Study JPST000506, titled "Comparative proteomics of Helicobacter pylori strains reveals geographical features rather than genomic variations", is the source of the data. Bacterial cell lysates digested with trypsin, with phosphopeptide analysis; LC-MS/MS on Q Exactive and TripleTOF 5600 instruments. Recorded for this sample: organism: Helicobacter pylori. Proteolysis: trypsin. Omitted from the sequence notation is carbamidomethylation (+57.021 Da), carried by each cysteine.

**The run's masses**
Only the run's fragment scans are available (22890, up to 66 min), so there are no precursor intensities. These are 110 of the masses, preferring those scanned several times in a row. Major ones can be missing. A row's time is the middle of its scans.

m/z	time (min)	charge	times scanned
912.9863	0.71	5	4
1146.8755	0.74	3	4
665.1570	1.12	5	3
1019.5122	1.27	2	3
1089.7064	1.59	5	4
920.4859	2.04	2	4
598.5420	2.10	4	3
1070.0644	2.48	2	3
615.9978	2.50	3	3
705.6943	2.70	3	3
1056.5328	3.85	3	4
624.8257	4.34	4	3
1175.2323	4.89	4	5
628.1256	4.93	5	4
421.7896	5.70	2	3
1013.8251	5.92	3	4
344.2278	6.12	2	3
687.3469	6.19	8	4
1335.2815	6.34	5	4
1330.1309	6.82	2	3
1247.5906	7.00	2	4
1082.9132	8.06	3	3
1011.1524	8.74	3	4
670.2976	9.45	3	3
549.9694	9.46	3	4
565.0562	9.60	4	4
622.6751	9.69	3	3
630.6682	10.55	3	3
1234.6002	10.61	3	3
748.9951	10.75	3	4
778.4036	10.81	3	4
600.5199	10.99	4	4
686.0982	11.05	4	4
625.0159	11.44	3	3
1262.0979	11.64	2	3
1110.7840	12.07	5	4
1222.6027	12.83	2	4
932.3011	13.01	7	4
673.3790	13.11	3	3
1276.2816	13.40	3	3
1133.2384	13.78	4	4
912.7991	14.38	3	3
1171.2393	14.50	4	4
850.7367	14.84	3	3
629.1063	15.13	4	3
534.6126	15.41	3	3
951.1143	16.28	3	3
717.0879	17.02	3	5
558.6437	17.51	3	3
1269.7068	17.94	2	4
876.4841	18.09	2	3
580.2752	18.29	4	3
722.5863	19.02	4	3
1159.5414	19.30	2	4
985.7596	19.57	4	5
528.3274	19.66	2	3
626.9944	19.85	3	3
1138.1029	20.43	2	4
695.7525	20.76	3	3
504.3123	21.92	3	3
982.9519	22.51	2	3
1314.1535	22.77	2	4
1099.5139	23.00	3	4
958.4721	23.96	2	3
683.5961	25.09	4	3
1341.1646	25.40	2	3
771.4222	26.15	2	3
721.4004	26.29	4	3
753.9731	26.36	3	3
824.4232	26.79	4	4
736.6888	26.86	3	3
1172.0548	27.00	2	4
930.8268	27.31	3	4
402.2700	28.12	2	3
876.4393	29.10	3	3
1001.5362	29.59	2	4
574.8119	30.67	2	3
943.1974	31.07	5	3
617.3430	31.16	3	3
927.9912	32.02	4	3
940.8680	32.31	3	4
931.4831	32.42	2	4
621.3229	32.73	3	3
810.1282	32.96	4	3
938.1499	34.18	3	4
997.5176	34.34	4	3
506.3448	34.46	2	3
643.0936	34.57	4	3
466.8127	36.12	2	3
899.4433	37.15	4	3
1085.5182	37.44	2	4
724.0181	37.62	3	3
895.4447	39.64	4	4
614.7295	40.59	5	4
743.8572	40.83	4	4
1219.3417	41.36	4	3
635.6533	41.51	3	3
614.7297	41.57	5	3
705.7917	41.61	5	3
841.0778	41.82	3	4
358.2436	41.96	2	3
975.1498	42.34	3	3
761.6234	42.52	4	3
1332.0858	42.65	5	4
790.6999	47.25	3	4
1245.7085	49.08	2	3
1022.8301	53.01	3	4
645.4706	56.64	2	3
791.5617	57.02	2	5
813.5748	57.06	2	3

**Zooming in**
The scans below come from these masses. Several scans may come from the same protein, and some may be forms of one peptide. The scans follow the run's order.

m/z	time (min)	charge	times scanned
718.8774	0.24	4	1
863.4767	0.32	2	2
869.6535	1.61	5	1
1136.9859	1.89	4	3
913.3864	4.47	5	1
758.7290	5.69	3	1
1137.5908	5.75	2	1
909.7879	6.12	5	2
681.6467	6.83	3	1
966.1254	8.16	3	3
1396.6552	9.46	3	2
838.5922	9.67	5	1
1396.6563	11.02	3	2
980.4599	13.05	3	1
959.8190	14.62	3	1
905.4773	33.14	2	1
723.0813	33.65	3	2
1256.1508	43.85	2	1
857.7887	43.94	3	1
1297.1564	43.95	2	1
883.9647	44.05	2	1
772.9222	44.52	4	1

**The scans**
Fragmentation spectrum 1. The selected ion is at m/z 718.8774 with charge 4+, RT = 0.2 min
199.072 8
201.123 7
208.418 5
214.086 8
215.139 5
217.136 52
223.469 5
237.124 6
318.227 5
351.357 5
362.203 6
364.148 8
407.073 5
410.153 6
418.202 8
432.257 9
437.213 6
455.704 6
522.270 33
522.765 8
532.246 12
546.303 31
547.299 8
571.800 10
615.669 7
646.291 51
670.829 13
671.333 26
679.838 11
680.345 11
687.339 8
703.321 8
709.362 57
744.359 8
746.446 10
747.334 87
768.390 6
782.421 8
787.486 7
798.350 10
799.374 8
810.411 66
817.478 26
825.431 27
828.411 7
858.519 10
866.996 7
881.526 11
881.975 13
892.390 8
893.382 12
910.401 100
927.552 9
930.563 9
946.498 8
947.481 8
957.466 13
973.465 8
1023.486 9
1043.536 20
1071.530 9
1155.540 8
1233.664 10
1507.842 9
What each peak is:
* 418.202 = y3 +NER
* 532.246 = y4 +N
* 646.291 = y5 +N
* 747.334 = y6 +T
* 910.401 = y7 +Y
* 455.704 = y7++
* 1023.486 = y8 +I
* 892.390 = y7-H2O
* 893.382 = y7-NH3
* 217.136 = a2
* 364.148 = int SEF
Suggested sequence: MLSEFLLANPHVLLISAIYTNNNER
How sure: 90%
Other contenders: -

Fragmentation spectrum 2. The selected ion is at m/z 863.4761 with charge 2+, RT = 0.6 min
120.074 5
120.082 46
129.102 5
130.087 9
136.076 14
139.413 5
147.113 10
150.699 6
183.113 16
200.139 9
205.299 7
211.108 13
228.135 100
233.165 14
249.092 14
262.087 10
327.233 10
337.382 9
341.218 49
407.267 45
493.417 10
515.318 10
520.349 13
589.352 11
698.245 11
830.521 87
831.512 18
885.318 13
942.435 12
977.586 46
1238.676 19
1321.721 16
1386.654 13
What each peak is:
* 147.113 = y1 +K
* 407.267 = y3 +FL
* 520.349 = y4 +I
* 830.521 = y7 +PNV
* 977.586 = y8 +F
* 1238.676 = y10 +NM[+15.9949]
* 228.135 = b2 +IN
* 341.218 = b3 +L
* 129.102 = y1-H2O
* 130.087 = y1-NH3
* 211.108 = b2-NH3
* 200.139 = a2
* 262.087 = int NM[+15.9949]
* 120.082 = Imm-F
Suggested sequence: INLFNM[+15.9949]FPNVIFLK
How sure: 80%
Other contenders: INLFNM[+15.9949]FPNVIFIK - 20%
I/L variants: identical fragment masses.

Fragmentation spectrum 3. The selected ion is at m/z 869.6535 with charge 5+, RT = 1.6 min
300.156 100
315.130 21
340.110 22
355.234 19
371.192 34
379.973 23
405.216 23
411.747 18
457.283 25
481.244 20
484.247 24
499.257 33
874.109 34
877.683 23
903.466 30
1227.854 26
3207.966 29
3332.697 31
What each peak is:
* 457.283 = y8++
* 300.156 = b3 +ADI
* 371.192 = b4 +A
* 903.466 = b9
* 481.244 = b6-H2O
* 355.234 = int QII
* 405.216 = int YQI
Suggested sequence: ADIAGAYQIINQQLLLNEFSHLTYANREEDLGLEGLRR
How sure: 60%
Other contenders: -

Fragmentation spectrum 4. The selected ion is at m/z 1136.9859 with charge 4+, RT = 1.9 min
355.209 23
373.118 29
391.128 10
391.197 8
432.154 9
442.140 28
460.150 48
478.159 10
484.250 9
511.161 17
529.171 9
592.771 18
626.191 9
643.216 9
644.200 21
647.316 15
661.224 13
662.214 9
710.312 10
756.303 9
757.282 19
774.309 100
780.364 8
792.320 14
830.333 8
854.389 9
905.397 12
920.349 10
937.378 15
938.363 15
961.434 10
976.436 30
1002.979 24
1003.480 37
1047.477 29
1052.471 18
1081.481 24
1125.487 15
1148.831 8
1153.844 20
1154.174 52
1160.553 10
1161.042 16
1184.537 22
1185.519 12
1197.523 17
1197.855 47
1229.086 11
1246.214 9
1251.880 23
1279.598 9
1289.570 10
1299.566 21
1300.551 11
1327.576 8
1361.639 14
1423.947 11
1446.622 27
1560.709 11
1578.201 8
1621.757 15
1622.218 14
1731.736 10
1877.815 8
What each peak is:
* 355.209 = y3 +HAK
* 484.250 = y4 +E
* 647.316 = y5 +Y
* 905.397 = y7 +EE
* 976.436 = y8 +A
* 1047.477 = y9 +A
* 1184.537 = y10 +H
* 592.771 = y10++
* 1299.566 = y11 +D
* 1446.622 = y12 +F
* 780.364 = y13++ +L
* 1002.979 = y18++
* 1160.553 = y21++ +SLD
* 1229.086 = y22++ +H
* 1279.598 = y23++ +T
* 1153.844 = y30+++
* 1197.523 = y31+++ +M
* 1251.880 = y32+++ +Y
* 1289.570 = y33+++ +L
* 1327.576 = y34+++ +N
* 391.128 = b3 +EM[+15.9949]N
* 478.159 = b4 +S
* 792.320 = b7 +SNL
* 373.118 = b3-H2O
* 460.150 = b4-H2O
* 661.224 = b6-H2O
* 662.214 = b6-NH3
* 774.309 = b7-H2O
* 937.378 = b8-H2O
* 938.363 = b8-NH3
* 391.197 = int NLY
* 1003.480 = y18++ iso1
* 1154.174 = y30+++ iso1
* 1197.855 = y31+++ iso1
Suggested sequence: EM[+15.9949]NSSNLYMSMSSWCYTHSLDGAGLFLFDHAAEEYEHAK
How sure: 99%
Other contenders: -

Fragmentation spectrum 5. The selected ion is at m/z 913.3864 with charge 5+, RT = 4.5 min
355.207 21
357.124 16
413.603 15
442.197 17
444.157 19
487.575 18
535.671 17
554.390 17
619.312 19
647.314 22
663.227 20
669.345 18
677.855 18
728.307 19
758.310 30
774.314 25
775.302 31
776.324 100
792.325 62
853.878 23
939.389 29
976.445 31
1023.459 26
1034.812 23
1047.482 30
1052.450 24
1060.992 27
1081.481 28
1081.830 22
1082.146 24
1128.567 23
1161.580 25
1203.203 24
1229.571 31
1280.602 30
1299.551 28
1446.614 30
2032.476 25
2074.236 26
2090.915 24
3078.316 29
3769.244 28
What each peak is:
* 355.207 = y3 +HAK
* 647.314 = y5 +YE
* 976.445 = y8 +AEE
* 1047.482 = y9 +A
* 1299.551 = y11 +DH
* 1446.614 = y12 +F
* 853.878 = y14++ +FL
* 663.227 = b6
* 776.324 = b7 +L
* 939.389 = b8 +Y
* 357.124 = b3-H2O
* 444.157 = b4-H2O
* 758.310 = b7-H2O
Suggested sequence: EMNSSNLYMSM[+15.9949]SSWCYTHSLDGSGLFLFDHAAEEYEHAK as its M+2 isotope
How sure: 60%
Other contenders: EMNSSNLYM[+15.9949]SMSSWCYTHSLDGSGLFLFDHAAEEYEHAK as its M+2 isotope - 30%
The doubt is over which residue is modified.

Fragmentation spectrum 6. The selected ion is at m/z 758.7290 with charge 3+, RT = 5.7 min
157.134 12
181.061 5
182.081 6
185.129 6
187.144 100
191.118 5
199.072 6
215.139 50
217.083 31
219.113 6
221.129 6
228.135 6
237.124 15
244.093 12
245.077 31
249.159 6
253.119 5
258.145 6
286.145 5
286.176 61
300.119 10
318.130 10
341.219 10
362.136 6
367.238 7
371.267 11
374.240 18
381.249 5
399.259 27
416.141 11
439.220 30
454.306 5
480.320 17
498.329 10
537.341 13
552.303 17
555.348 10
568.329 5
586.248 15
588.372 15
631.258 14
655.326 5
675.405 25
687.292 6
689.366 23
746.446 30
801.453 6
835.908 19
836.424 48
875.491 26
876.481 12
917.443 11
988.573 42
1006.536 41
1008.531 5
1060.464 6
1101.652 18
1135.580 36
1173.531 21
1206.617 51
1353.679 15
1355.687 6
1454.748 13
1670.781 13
What each peak is:
* 374.240 = y3 +NIK
* 588.372 = y5 +TI
* 675.405 = y6 +S
* 746.446 = y7 +A
* 875.491 = y8 +E
* 988.573 = y9 +L
* 1101.652 = y10 +I
* 245.077 = b2 +DE
* 631.258 = b6
* 1173.531 = b11
* 286.176 = y5-NH3++
* 217.083 = a2
* 341.219 = int NLI
* 454.306 = int NLIL
Suggested sequence: DELSDAIDSNLILEASTINIK
How sure: 99%
Other contenders: -

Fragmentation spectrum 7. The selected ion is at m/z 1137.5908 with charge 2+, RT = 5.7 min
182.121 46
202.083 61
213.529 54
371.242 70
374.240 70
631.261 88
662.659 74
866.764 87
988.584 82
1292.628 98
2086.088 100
Same neutral mass as scan 6, in a different charge state and at about the same time. Recurring here: that scan's b6, y3 and y9.
What each peak is:
* 374.240 = y3 +NIK
* 988.584 = y9
* 631.261 = b6
Suggested sequence: DELSDAIDSNLILEASTINIK
How sure: 60%
Other contenders: -

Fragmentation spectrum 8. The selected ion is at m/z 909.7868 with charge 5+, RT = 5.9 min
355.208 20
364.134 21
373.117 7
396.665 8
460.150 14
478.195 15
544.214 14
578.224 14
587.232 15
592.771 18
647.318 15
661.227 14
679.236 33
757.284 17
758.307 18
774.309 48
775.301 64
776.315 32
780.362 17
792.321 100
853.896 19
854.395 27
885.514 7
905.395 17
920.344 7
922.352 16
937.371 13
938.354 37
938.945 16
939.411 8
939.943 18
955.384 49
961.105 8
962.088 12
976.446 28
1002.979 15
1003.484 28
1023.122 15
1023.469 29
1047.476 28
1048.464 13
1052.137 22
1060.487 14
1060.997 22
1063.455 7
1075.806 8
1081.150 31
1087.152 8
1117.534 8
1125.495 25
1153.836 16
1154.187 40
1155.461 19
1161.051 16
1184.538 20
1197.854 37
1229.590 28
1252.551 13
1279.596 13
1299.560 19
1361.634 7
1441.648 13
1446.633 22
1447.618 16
The same neutral mass as scan 4, in a different charge state, but 4 min later. The peaks in common include that scan's y10, y10++, y11, y12, y13++, y18++, y23++ and y30+++.
What each peak is:
* 355.208 = y3 +HAK
* 647.318 = y5 +YE
* 905.395 = y7 +EE
* 976.446 = y8 +A
* 1047.476 = y9 +A
* 1184.538 = y10 +H
* 592.771 = y10++
* 1299.560 = y11 +D
* 1446.633 = y12 +F
* 780.362 = y13++ +L
* 853.896 = y14++ +F
* 938.945 = y16++ +GL
* 1002.979 = y18++ +GA
* 1060.487 = y19++ +D
* 1279.596 = y23++
* 961.105 = y25+++ +CY
* 1023.122 = y26+++ +W
* 1052.137 = y27+++ +S
* 1081.150 = y28+++ +S
* 1153.836 = y30+++ +SM
* 679.236 = b6
* 792.321 = b7 +L
* 955.384 = b8 +Y
* 373.117 = b3-H2O
* 460.150 = b4-H2O
* 661.227 = b6-H2O
* 774.309 = b7-H2O
* 775.301 = b7-NH3
* 937.371 = b8-H2O
* 938.354 = b8-NH3
* 1155.461 = b10-H2O
* 854.395 = y14++ iso1
* 1003.484 = y18++ iso1
* 1060.997 = y19++ iso1
Suggested sequence: EM[+15.9949]NSSNLYMSMSSWCYTHSLDGAGLFLFDHAAEEYEHAK
How sure: 99%
Other contenders: -

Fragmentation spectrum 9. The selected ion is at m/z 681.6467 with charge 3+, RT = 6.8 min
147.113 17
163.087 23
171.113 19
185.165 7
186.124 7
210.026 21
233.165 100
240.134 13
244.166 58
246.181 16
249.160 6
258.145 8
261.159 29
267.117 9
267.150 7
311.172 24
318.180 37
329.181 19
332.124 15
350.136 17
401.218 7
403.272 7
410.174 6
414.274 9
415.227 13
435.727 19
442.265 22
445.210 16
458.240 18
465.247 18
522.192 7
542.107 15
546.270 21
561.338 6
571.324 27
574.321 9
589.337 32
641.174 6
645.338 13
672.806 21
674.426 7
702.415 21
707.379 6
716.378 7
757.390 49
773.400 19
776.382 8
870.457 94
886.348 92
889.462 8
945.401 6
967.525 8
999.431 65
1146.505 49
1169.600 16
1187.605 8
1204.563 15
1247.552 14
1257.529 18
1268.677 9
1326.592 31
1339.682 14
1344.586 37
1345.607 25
What each peak is:
* 546.270 = y5
* 645.338 = y6 +V
Suggested sequence: NFVNDSLGVCYEVQGGER
How sure: 60%
Other contenders: -

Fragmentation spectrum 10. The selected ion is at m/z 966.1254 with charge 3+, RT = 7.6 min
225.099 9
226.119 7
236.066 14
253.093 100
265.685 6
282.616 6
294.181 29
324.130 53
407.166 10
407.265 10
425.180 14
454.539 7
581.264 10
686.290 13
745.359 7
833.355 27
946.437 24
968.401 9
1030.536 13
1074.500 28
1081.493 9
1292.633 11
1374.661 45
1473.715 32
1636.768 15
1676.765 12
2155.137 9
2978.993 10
What each peak is:
* 294.181 = y2 +FK
* 407.265 = y3 +L
* 1030.536 = y8
* 1374.661 = y11 +SEQ
* 1473.715 = y12 +V
* 1636.768 = y13 +Y
* 253.093 = b2 +DH
* 324.130 = b3 +A
* 425.180 = b4 +T
* 686.290 = b6 +FN
* 833.355 = b7 +F
* 946.437 = b8 +L
* 1074.500 = b9 +Q
* 407.166 = b4-H2O
* 225.099 = a2
Suggested sequence: DHATFNFLQWYVSEQHEEEVLFK
How sure: 99%
Other contenders: -

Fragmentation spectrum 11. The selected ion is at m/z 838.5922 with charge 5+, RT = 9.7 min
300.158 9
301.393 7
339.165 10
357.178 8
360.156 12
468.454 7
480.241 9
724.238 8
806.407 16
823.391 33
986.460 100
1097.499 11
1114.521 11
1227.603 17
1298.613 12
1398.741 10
What each peak is:
* 480.241 = y4
* 986.460 = y8
* 1114.521 = y9 +Q
* 1227.603 = y10 +I
* 300.158 = b3 +AVE
* 1097.499 = y9-NH3
* 360.156 = int PFD
Suggested sequence: AVEYYNQN[+0.9840]EAGTLSYHSLSGNTETFLAIQPFDFFEGK
How sure: 15%
Other contenders: AVEYYNQNEAGTLSYHSLSGN[+0.9840]TETFLAIQPFDFFEGK - 15%; AVEYYN[+0.9840]QNEAGTLSYHSLSGNTETFLAIQPFDFFEGK - 15%; AVEYYNQNEAGTLSYHSLSGNTETFLAIQPFDFFEGK as its M+1 isotope - 5%
A deamidated peptide is hard to tell from a heavier isotope of the unmodified one.

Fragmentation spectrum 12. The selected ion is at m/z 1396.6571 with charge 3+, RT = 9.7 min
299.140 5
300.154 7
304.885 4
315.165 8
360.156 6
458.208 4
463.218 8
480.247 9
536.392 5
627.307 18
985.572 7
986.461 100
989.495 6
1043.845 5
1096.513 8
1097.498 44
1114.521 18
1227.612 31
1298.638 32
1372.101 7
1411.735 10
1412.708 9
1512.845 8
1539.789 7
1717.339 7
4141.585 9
What each peak is:
* 480.247 = y4
* 627.307 = y5 +F
* 986.461 = y8 +PFD
* 1114.521 = y9 +Q
* 1227.612 = y10 +I
* 1298.638 = y11 +A
* 1411.735 = y12 +L
* 300.154 = b3 +AVE
* 463.218 = b4 +Y
* 315.165 = y3-H2O
* 1096.513 = y9-H2O
* 1097.498 = y9-NH3
* 360.156 = int PFD
Suggested sequence: AVEYYNQNEAGTLSYHSLSGNTETFLAIQPFDFFEGK
How sure: 90%
Other contenders: -

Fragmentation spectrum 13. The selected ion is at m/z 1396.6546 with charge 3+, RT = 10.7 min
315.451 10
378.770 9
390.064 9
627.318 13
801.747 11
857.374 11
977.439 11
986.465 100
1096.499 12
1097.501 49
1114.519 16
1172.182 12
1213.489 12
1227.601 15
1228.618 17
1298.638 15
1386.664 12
The same precursor as scan 12. The peaks in common include that scan's y5, y8, y9, y10 and y11.
What each peak is:
* 627.318 = y5
* 986.465 = y8 +PFD
* 1114.519 = y9 +Q
* 1227.601 = y10 +I
* 1298.638 = y11 +A
* 1096.499 = y9-H2O
* 1097.501 = y9-NH3
Suggested sequence: AVEYYNQNEAGTLSYHSLSGNTETFLAIQPFDFFEGK
How sure: 60%
Other contenders: -

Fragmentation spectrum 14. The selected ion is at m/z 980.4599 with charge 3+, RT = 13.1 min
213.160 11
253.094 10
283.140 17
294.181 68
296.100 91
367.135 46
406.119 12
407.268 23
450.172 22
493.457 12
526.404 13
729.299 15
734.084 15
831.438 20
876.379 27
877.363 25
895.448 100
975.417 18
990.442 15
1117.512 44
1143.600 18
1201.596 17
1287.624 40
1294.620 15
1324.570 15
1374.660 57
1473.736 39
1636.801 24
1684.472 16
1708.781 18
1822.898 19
Compared with scan 10, this peptide measures about 43.00 Da heavier. The peaks in common include scan 10's y2, y3, y11, y12 and y13. Shifted by that mass: scan 10's b2 to 296.100, b3 to 367.135, b6 to 729.299, b9 to 1117.512.
What each peak is:
* 294.181 = y2 +FK
* 407.268 = y3 +L
* 1287.624 = y10
* 1374.660 = y11 +S
* 1473.736 = y12 +V
* 1636.801 = y13 +Y
* 1822.898 = y14 +W
* 296.100 = b2 +[+43.0058]-DH
* 367.135 = b3 +A
* 729.299 = b6 +TFN
* 876.379 = b7 +F
* 1117.512 = b9 +LQ
* 450.172 = b4-H2O
* 213.160 = int VL
Suggested sequence: [+43.0058]-DHATFNFLQWYVSEQHEEEVLFK
How sure: 85%
Other contenders: -

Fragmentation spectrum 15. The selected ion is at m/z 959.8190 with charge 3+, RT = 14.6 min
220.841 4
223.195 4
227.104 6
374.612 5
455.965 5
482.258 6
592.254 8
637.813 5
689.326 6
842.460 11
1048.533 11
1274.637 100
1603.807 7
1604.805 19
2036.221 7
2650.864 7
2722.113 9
What each peak is: none made
Suggested sequence: unidentified

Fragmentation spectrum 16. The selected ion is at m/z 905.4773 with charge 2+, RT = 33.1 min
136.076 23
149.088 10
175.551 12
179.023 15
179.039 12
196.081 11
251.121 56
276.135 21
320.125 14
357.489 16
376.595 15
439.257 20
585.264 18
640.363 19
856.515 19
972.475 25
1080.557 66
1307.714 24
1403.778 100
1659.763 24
What each peak is:
* 1080.557 = y10
* 1403.778 = y13 +PLL
* 251.121 = a2
* 276.135 = int FQ
* 439.257 = int PLLD
Suggested sequence: MFQPLLDAFIESASIK
How sure: 60%
Other contenders: -

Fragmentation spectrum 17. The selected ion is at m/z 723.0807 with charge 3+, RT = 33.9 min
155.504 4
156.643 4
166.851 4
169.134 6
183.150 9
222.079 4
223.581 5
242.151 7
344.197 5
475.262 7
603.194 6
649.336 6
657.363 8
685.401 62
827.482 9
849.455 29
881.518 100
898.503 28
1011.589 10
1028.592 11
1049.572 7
What each peak is:
* 475.262 = y4
* 685.401 = y6 +PI
* 881.518 = y8 +PV
* 1028.592 = y9 +F
* 657.363 = b6
* 898.503 = b9 +VAA
* 1011.589 = b10 +I
* 183.150 = a2
* 242.151 = int IQ
* 344.197 = int FPV
Suggested sequence: PIEGFLVAAIQFPVPIVNSR
How sure: 90%
Other contenders: -

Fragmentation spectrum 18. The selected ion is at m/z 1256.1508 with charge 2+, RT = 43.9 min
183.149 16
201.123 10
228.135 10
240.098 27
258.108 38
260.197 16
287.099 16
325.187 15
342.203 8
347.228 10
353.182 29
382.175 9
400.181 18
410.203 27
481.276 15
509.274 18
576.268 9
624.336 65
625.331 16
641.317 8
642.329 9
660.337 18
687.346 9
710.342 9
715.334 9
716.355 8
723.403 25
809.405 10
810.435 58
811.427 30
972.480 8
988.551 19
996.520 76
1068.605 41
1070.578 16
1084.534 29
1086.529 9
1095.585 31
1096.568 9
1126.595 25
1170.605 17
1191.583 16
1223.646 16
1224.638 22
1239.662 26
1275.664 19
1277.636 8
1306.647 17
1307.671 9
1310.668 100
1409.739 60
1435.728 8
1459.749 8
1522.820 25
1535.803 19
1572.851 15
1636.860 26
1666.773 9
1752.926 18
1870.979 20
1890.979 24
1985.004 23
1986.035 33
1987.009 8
What each peak is:
* 260.197 = y2 +LK
* 347.228 = y3 +S
* 624.336 = y5 +YN
* 723.403 = y6 +V
* 810.435 = y7 +S
* 996.520 = y8 +W
* 1095.585 = y9 +V
* 1223.646 = y10 +Q
* 1310.668 = y11 +S
* 1409.739 = y12 +V
* 1522.820 = y13 +L
* 1636.860 = y14 +N
* 1870.979 = y16 +SF
* 1985.004 = y17 +N
* 258.108 = b2 +EQ
* 641.317 = b6
* 240.098 = b2-H2O
* 353.182 = b3-H2O
* 410.203 = b4-H2O
* 509.274 = b5-H2O
* 710.342 = b7-H2O
* 1084.534 = b10-H2O
* 201.123 = int SL
* 228.135 = int NL
Suggested sequence: EQIGVNSFNLVSQVWSVYNSLK
How sure: 99%
Other contenders: -

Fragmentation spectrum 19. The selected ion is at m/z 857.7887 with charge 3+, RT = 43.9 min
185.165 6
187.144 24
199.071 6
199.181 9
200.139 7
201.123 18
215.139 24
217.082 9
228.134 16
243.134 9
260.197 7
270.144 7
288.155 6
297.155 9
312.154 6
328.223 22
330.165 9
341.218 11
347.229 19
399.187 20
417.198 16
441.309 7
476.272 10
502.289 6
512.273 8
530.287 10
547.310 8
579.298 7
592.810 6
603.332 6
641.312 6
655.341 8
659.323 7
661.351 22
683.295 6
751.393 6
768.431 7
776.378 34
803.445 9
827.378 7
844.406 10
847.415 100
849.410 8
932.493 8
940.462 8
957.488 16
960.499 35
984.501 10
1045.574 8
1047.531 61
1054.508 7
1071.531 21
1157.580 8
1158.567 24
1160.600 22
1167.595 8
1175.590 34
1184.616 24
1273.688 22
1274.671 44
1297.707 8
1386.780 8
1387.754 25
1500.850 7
What each peak is:
* 260.197 = y2 +IK
* 347.229 = y3 +S
* 476.272 = y4 +E
* 547.310 = y5 +A
* 661.351 = y6 +N
* 776.378 = y7 +D
* 847.415 = y8 +A
* 960.499 = y9 +I
* 1047.531 = y10 +S
* 1175.590 = y11 +Q
* 1387.754 = y13 +LV
* 201.123 = b2 +SL
* 288.155 = b3 +S
* 417.198 = b4 +E
* 530.287 = b5 +I
* 659.323 = b6 +E
* 844.406 = b8 +AN
* 957.488 = b9 +I
* 1071.531 = b10 +N
* 1184.616 = b11 +I
* 1297.707 = b12 +L
* 1157.580 = y11-H2O
* 1158.567 = y11-NH3
* 579.298 = y11-H2O++
* 270.144 = b3-H2O
* 399.187 = b4-H2O
* 512.273 = b5-H2O
* 641.312 = b6-H2O
* 827.378 = b8-NH3
* 940.462 = b9-NH3
* 1054.508 = b10-NH3
* 1167.595 = b11-NH3
* 502.289 = a5
* 199.071 = int SE-H2O
* 200.139 = int NI-CO
* 215.139 = int EI-CO
* 217.082 = int SE
* 228.134 = int NI
* 243.134 = int EI
* 312.154 = int LSE-H2O
* 330.165 = int LSE
* 341.218 = int INI
Suggested sequence: SLSEIEANINILVQSIADNAESIK
How sure: 99%
Other contenders: -

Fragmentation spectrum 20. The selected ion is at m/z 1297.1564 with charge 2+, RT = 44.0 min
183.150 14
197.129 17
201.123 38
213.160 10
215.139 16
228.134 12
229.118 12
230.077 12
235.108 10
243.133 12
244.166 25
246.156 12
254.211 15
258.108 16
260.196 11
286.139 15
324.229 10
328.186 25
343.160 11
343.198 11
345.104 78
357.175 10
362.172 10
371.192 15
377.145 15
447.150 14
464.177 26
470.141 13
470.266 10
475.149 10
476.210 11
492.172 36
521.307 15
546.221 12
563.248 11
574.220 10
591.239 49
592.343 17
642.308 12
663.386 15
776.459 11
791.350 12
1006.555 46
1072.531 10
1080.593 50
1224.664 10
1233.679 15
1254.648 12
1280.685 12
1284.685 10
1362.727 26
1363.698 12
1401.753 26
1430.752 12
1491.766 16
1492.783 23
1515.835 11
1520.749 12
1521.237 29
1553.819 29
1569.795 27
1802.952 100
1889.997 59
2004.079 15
What each peak is:
* 260.196 = y2 +IK
* 521.307 = y4 +NF
* 592.343 = y5 +A
* 663.386 = y6 +A
* 776.459 = y7 +I
* 1006.555 = y9 +TE
* 1233.679 = y11 +NI
* 1362.727 = y12 +E
* 1491.766 = y13 +E
* 1802.952 = y16 +PTL
* 1889.997 = y17 +S
* 230.077 = b2 +DN
* 345.104 = b3 +D
* 492.172 = b4 +F
* 591.239 = b5 +V
* 791.350 = b7 +LS
* 475.149 = b4-NH3
* 574.220 = b5-NH3
* 464.177 = a4
* 563.248 = a5
* 197.129 = int TL-H2O
* 201.123 = int LS
* 213.160 = int VL
* 215.139 = int TL
* 228.134 = int NI
* 243.133 = int LE
* 286.139 = int SPT
* 357.175 = int ENI
* 362.172 = int DFV
* 377.145 = int NDF
* 476.210 = int NDFV
Suggested sequence: DNDFVLSPTLEENITEIAANFIK
How sure: 99%
Other contenders: -

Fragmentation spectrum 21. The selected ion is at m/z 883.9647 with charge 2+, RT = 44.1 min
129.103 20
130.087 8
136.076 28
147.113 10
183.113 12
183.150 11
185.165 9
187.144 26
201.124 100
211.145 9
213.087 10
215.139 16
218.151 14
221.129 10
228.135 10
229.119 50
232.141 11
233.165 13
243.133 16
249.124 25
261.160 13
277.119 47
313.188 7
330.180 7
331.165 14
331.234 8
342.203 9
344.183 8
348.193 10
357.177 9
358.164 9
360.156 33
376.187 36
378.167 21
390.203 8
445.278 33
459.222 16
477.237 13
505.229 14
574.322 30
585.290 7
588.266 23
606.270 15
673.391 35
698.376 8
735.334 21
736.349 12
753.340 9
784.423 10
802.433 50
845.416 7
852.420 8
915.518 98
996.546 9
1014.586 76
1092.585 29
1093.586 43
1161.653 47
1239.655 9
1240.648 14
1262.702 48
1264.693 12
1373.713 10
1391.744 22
What each peak is:
* 147.113 = y1 +K
* 218.151 = y2 +A
* 331.234 = y3 +L
* 445.278 = y4 +N
* 574.322 = y5 +E
* 673.391 = y6 +V
* 802.433 = y7 +E
* 915.518 = y8 +I
* 1014.586 = y9 +V
* 1161.653 = y10 +F
* 1262.702 = y11 +T
* 1391.744 = y12 +E
* 229.119 = b2 +DL
* 376.187 = b3 +F
* 505.229 = b4 +E
* 753.340 = b6 +TF
* 852.420 = b7 +V
* 129.103 = y1-H2O
* 130.087 = y1-NH3
* 784.423 = y7-H2O
* 588.266 = b5-H2O
* 735.334 = b6-H2O
* 201.124 = a2
* 348.193 = a3
* 477.237 = a4
* 215.139 = int IE-CO
* 221.129 = int TF-CO
* 228.135 = int NL
* 233.165 = int LF-CO
* 243.133 = int IE
* 249.124 = int TF
* 261.160 = int LF
* 277.119 = int FE
* 342.203 = int VIE
* 357.177 = int ENL
* 358.164 = int EVE
* 360.156 = int FET-H2O
* 378.167 = int FET
* 390.203 = int LFE
Suggested sequence: DLFETFVIEVENLAK
How sure: 99%
Other contenders: -

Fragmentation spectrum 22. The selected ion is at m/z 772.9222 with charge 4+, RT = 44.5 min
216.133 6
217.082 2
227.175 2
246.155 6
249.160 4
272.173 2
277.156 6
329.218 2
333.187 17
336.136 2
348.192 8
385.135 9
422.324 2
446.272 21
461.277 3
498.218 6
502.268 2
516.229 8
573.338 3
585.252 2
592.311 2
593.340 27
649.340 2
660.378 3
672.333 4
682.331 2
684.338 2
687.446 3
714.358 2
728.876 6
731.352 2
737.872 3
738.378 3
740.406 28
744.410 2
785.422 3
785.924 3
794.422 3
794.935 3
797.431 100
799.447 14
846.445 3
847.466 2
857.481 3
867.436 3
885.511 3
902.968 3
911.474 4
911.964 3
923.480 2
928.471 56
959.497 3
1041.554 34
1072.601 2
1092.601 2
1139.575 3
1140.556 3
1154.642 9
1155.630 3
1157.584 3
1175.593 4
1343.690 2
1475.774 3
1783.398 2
What each peak is:
* 246.155 = y2 +AR
* 333.187 = y3 +S
* 446.272 = y4 +I
* 593.340 = y5 +F
* 740.406 = y6 +F
* 797.431 = y7 +G
* 928.471 = y8 +M
* 1041.554 = y9 +L
* 1154.642 = y10 +L
* 217.082 = b2 +ES
* 516.229 = b5 +ADI
* 731.352 = b7 +SK
* 1175.593 = b11
* 794.422 = b14++ +WIL
* 911.474 = b16++ +YA
* 799.447 = y14-NH3++
* 385.135 = b4-H2O
* 498.218 = b5-H2O
* 585.252 = b6-H2O
* 923.480 = b9-H2O
* 1157.584 = b11-H2O
* 672.333 = b12-H2O++
* 728.876 = b13-H2O++
* 785.422 = b14-H2O++
* 867.436 = b15-NH3++
* 902.968 = b16-NH3++
* 959.497 = b17-NH3++
* 216.133 = int SK
* 227.175 = int IL
* 249.160 = int LY-CO
* 277.156 = int LY
* 329.218 = int ISK
* 336.136 = int MGF
* 348.192 = int IFS
* 461.277 = int ILYA
* 744.410 = int PIFSWI
* 785.924 = b14-H2O++ iso1
Suggested sequence: ESADISKPIFSWILYALLLMGFFISAR
How sure: 99%
Other contenders: -

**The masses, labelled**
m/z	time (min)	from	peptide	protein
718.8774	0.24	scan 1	MLSEFLLANPHVLLISAIYTNNNER	Methyl-accepting chemotaxis protein (TlpA) (A0A6F8EBP9)
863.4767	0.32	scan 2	INLFNM[+15.9949]FPNVIFLK (I or L uncertain)	DUF1523 domain-containing protein (A0A2T6VYL2)
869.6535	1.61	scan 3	ADIAGAYQIINQQLLLNEFSHLTYANREEDLGLEGLRR (uncertain)	DUF2156 domain-containing protein (A0AB74KM29), if the peptide is right
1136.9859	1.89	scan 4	EM[+15.9949]NSSNLYMSMSSWCYTHSLDGAGLFLFDHAAEEYEHAK	ftnA
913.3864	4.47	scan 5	EMNSSNLYMSM[+15.9949]SSWCYTHSLDGSGLFLFDHAAEEYEHAK as its M+2 isotope (site uncertain)	a variant or close relative of ftnA
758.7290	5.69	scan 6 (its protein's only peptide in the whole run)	DELSDAIDSNLILEASTINIK	a variant or close relative of DUF342 domain-containing protein (A0AAD1DD25) (rests on one peptide)
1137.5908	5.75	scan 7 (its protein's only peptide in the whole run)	DELSDAIDSNLILEASTINIK (uncertain)	a variant or close relative of DUF342 domain-containing protein (A0AAD1DD25), if the peptide is right (rests on one peptide)
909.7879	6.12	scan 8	EM[+15.9949]NSSNLYMSMSSWCYTHSLDGAGLFLFDHAAEEYEHAK	ftnA
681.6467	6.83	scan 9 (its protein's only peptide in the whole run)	NFVNDSLGVCYEVQGGER (uncertain)	a variant or close relative of Helicobacter outer membrane protein (A0AAD1DB28), if the peptide is right (rests on one peptide)
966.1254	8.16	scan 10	DHATFNFLQWYVSEQHEEEVLFK	ftnA
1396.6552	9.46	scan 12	AVEYYNQNEAGTLSYHSLSGNTETFLAIQPFDFFEGK	a variant or close relative of Methyl-accepting chemotaxis protein (TlpA) (A0A6F8EBP9)
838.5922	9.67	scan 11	AVEYYNQN[+0.9840]EAGTLSYHSLSGNTETFLAIQPFDFFEGK (only a guess)	a variant or close relative of Methyl-accepting chemotaxis protein (TlpA) (A0A6F8EBP9), if the peptide is right
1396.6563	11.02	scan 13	AVEYYNQNEAGTLSYHSLSGNTETFLAIQPFDFFEGK (uncertain)	a variant or close relative of Methyl-accepting chemotaxis protein (TlpA) (A0A6F8EBP9), if the peptide is right
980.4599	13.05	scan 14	[+43.0058]-DHATFNFLQWYVSEQHEEEVLFK	ftnA
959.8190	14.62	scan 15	unassigned	-
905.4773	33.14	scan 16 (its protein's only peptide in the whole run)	MFQPLLDAFIESASIK (uncertain)	Alpha-(1,3)-fucosyltransferase (A0A518YE95), if the peptide is right (rests on one peptide)
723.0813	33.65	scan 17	PIEGFLVAAIQFPVPIVNSR	amiF
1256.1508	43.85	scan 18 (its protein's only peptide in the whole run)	EQIGVNSFNLVSQVWSVYNSLK	Outer membrane protein (A0A1Q9JC72) (rests on one peptide)
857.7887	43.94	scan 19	SLSEIEANINILVQSIADNAESIK	Methyl-accepting chemotaxis protein (TlpA) (A0A6F8EBP9)
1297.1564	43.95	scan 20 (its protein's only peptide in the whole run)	DNDFVLSPTLEENITEIAANFIK	proS (rests on one peptide)
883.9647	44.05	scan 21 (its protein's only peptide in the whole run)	DLFETFVIEVENLAK	ispG (rests on one peptide)
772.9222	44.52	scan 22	ESADISKPIFSWILYALLLMGFFISAR	a variant or close relative of DUF1523 domain-containing protein (A0A2T6VYL2)

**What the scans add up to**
- Scans 1, 12 and 19: 3 peptides of Methyl-accepting chemotaxis protein (TlpA) (A0A6F8EBP9) or of its close relatives. Scans 11 and 13 may belong here too.
- Scans 2 and 22: 2 peptides of DUF1523 domain-containing protein (C2R72_00290, A0A2T6VYL2) or of its close relatives.
- Scans 4, 5, 8, 10 and 14: 3 peptides of Bacterial non-heme ferritin (ftnA, P52093) or of its close relatives.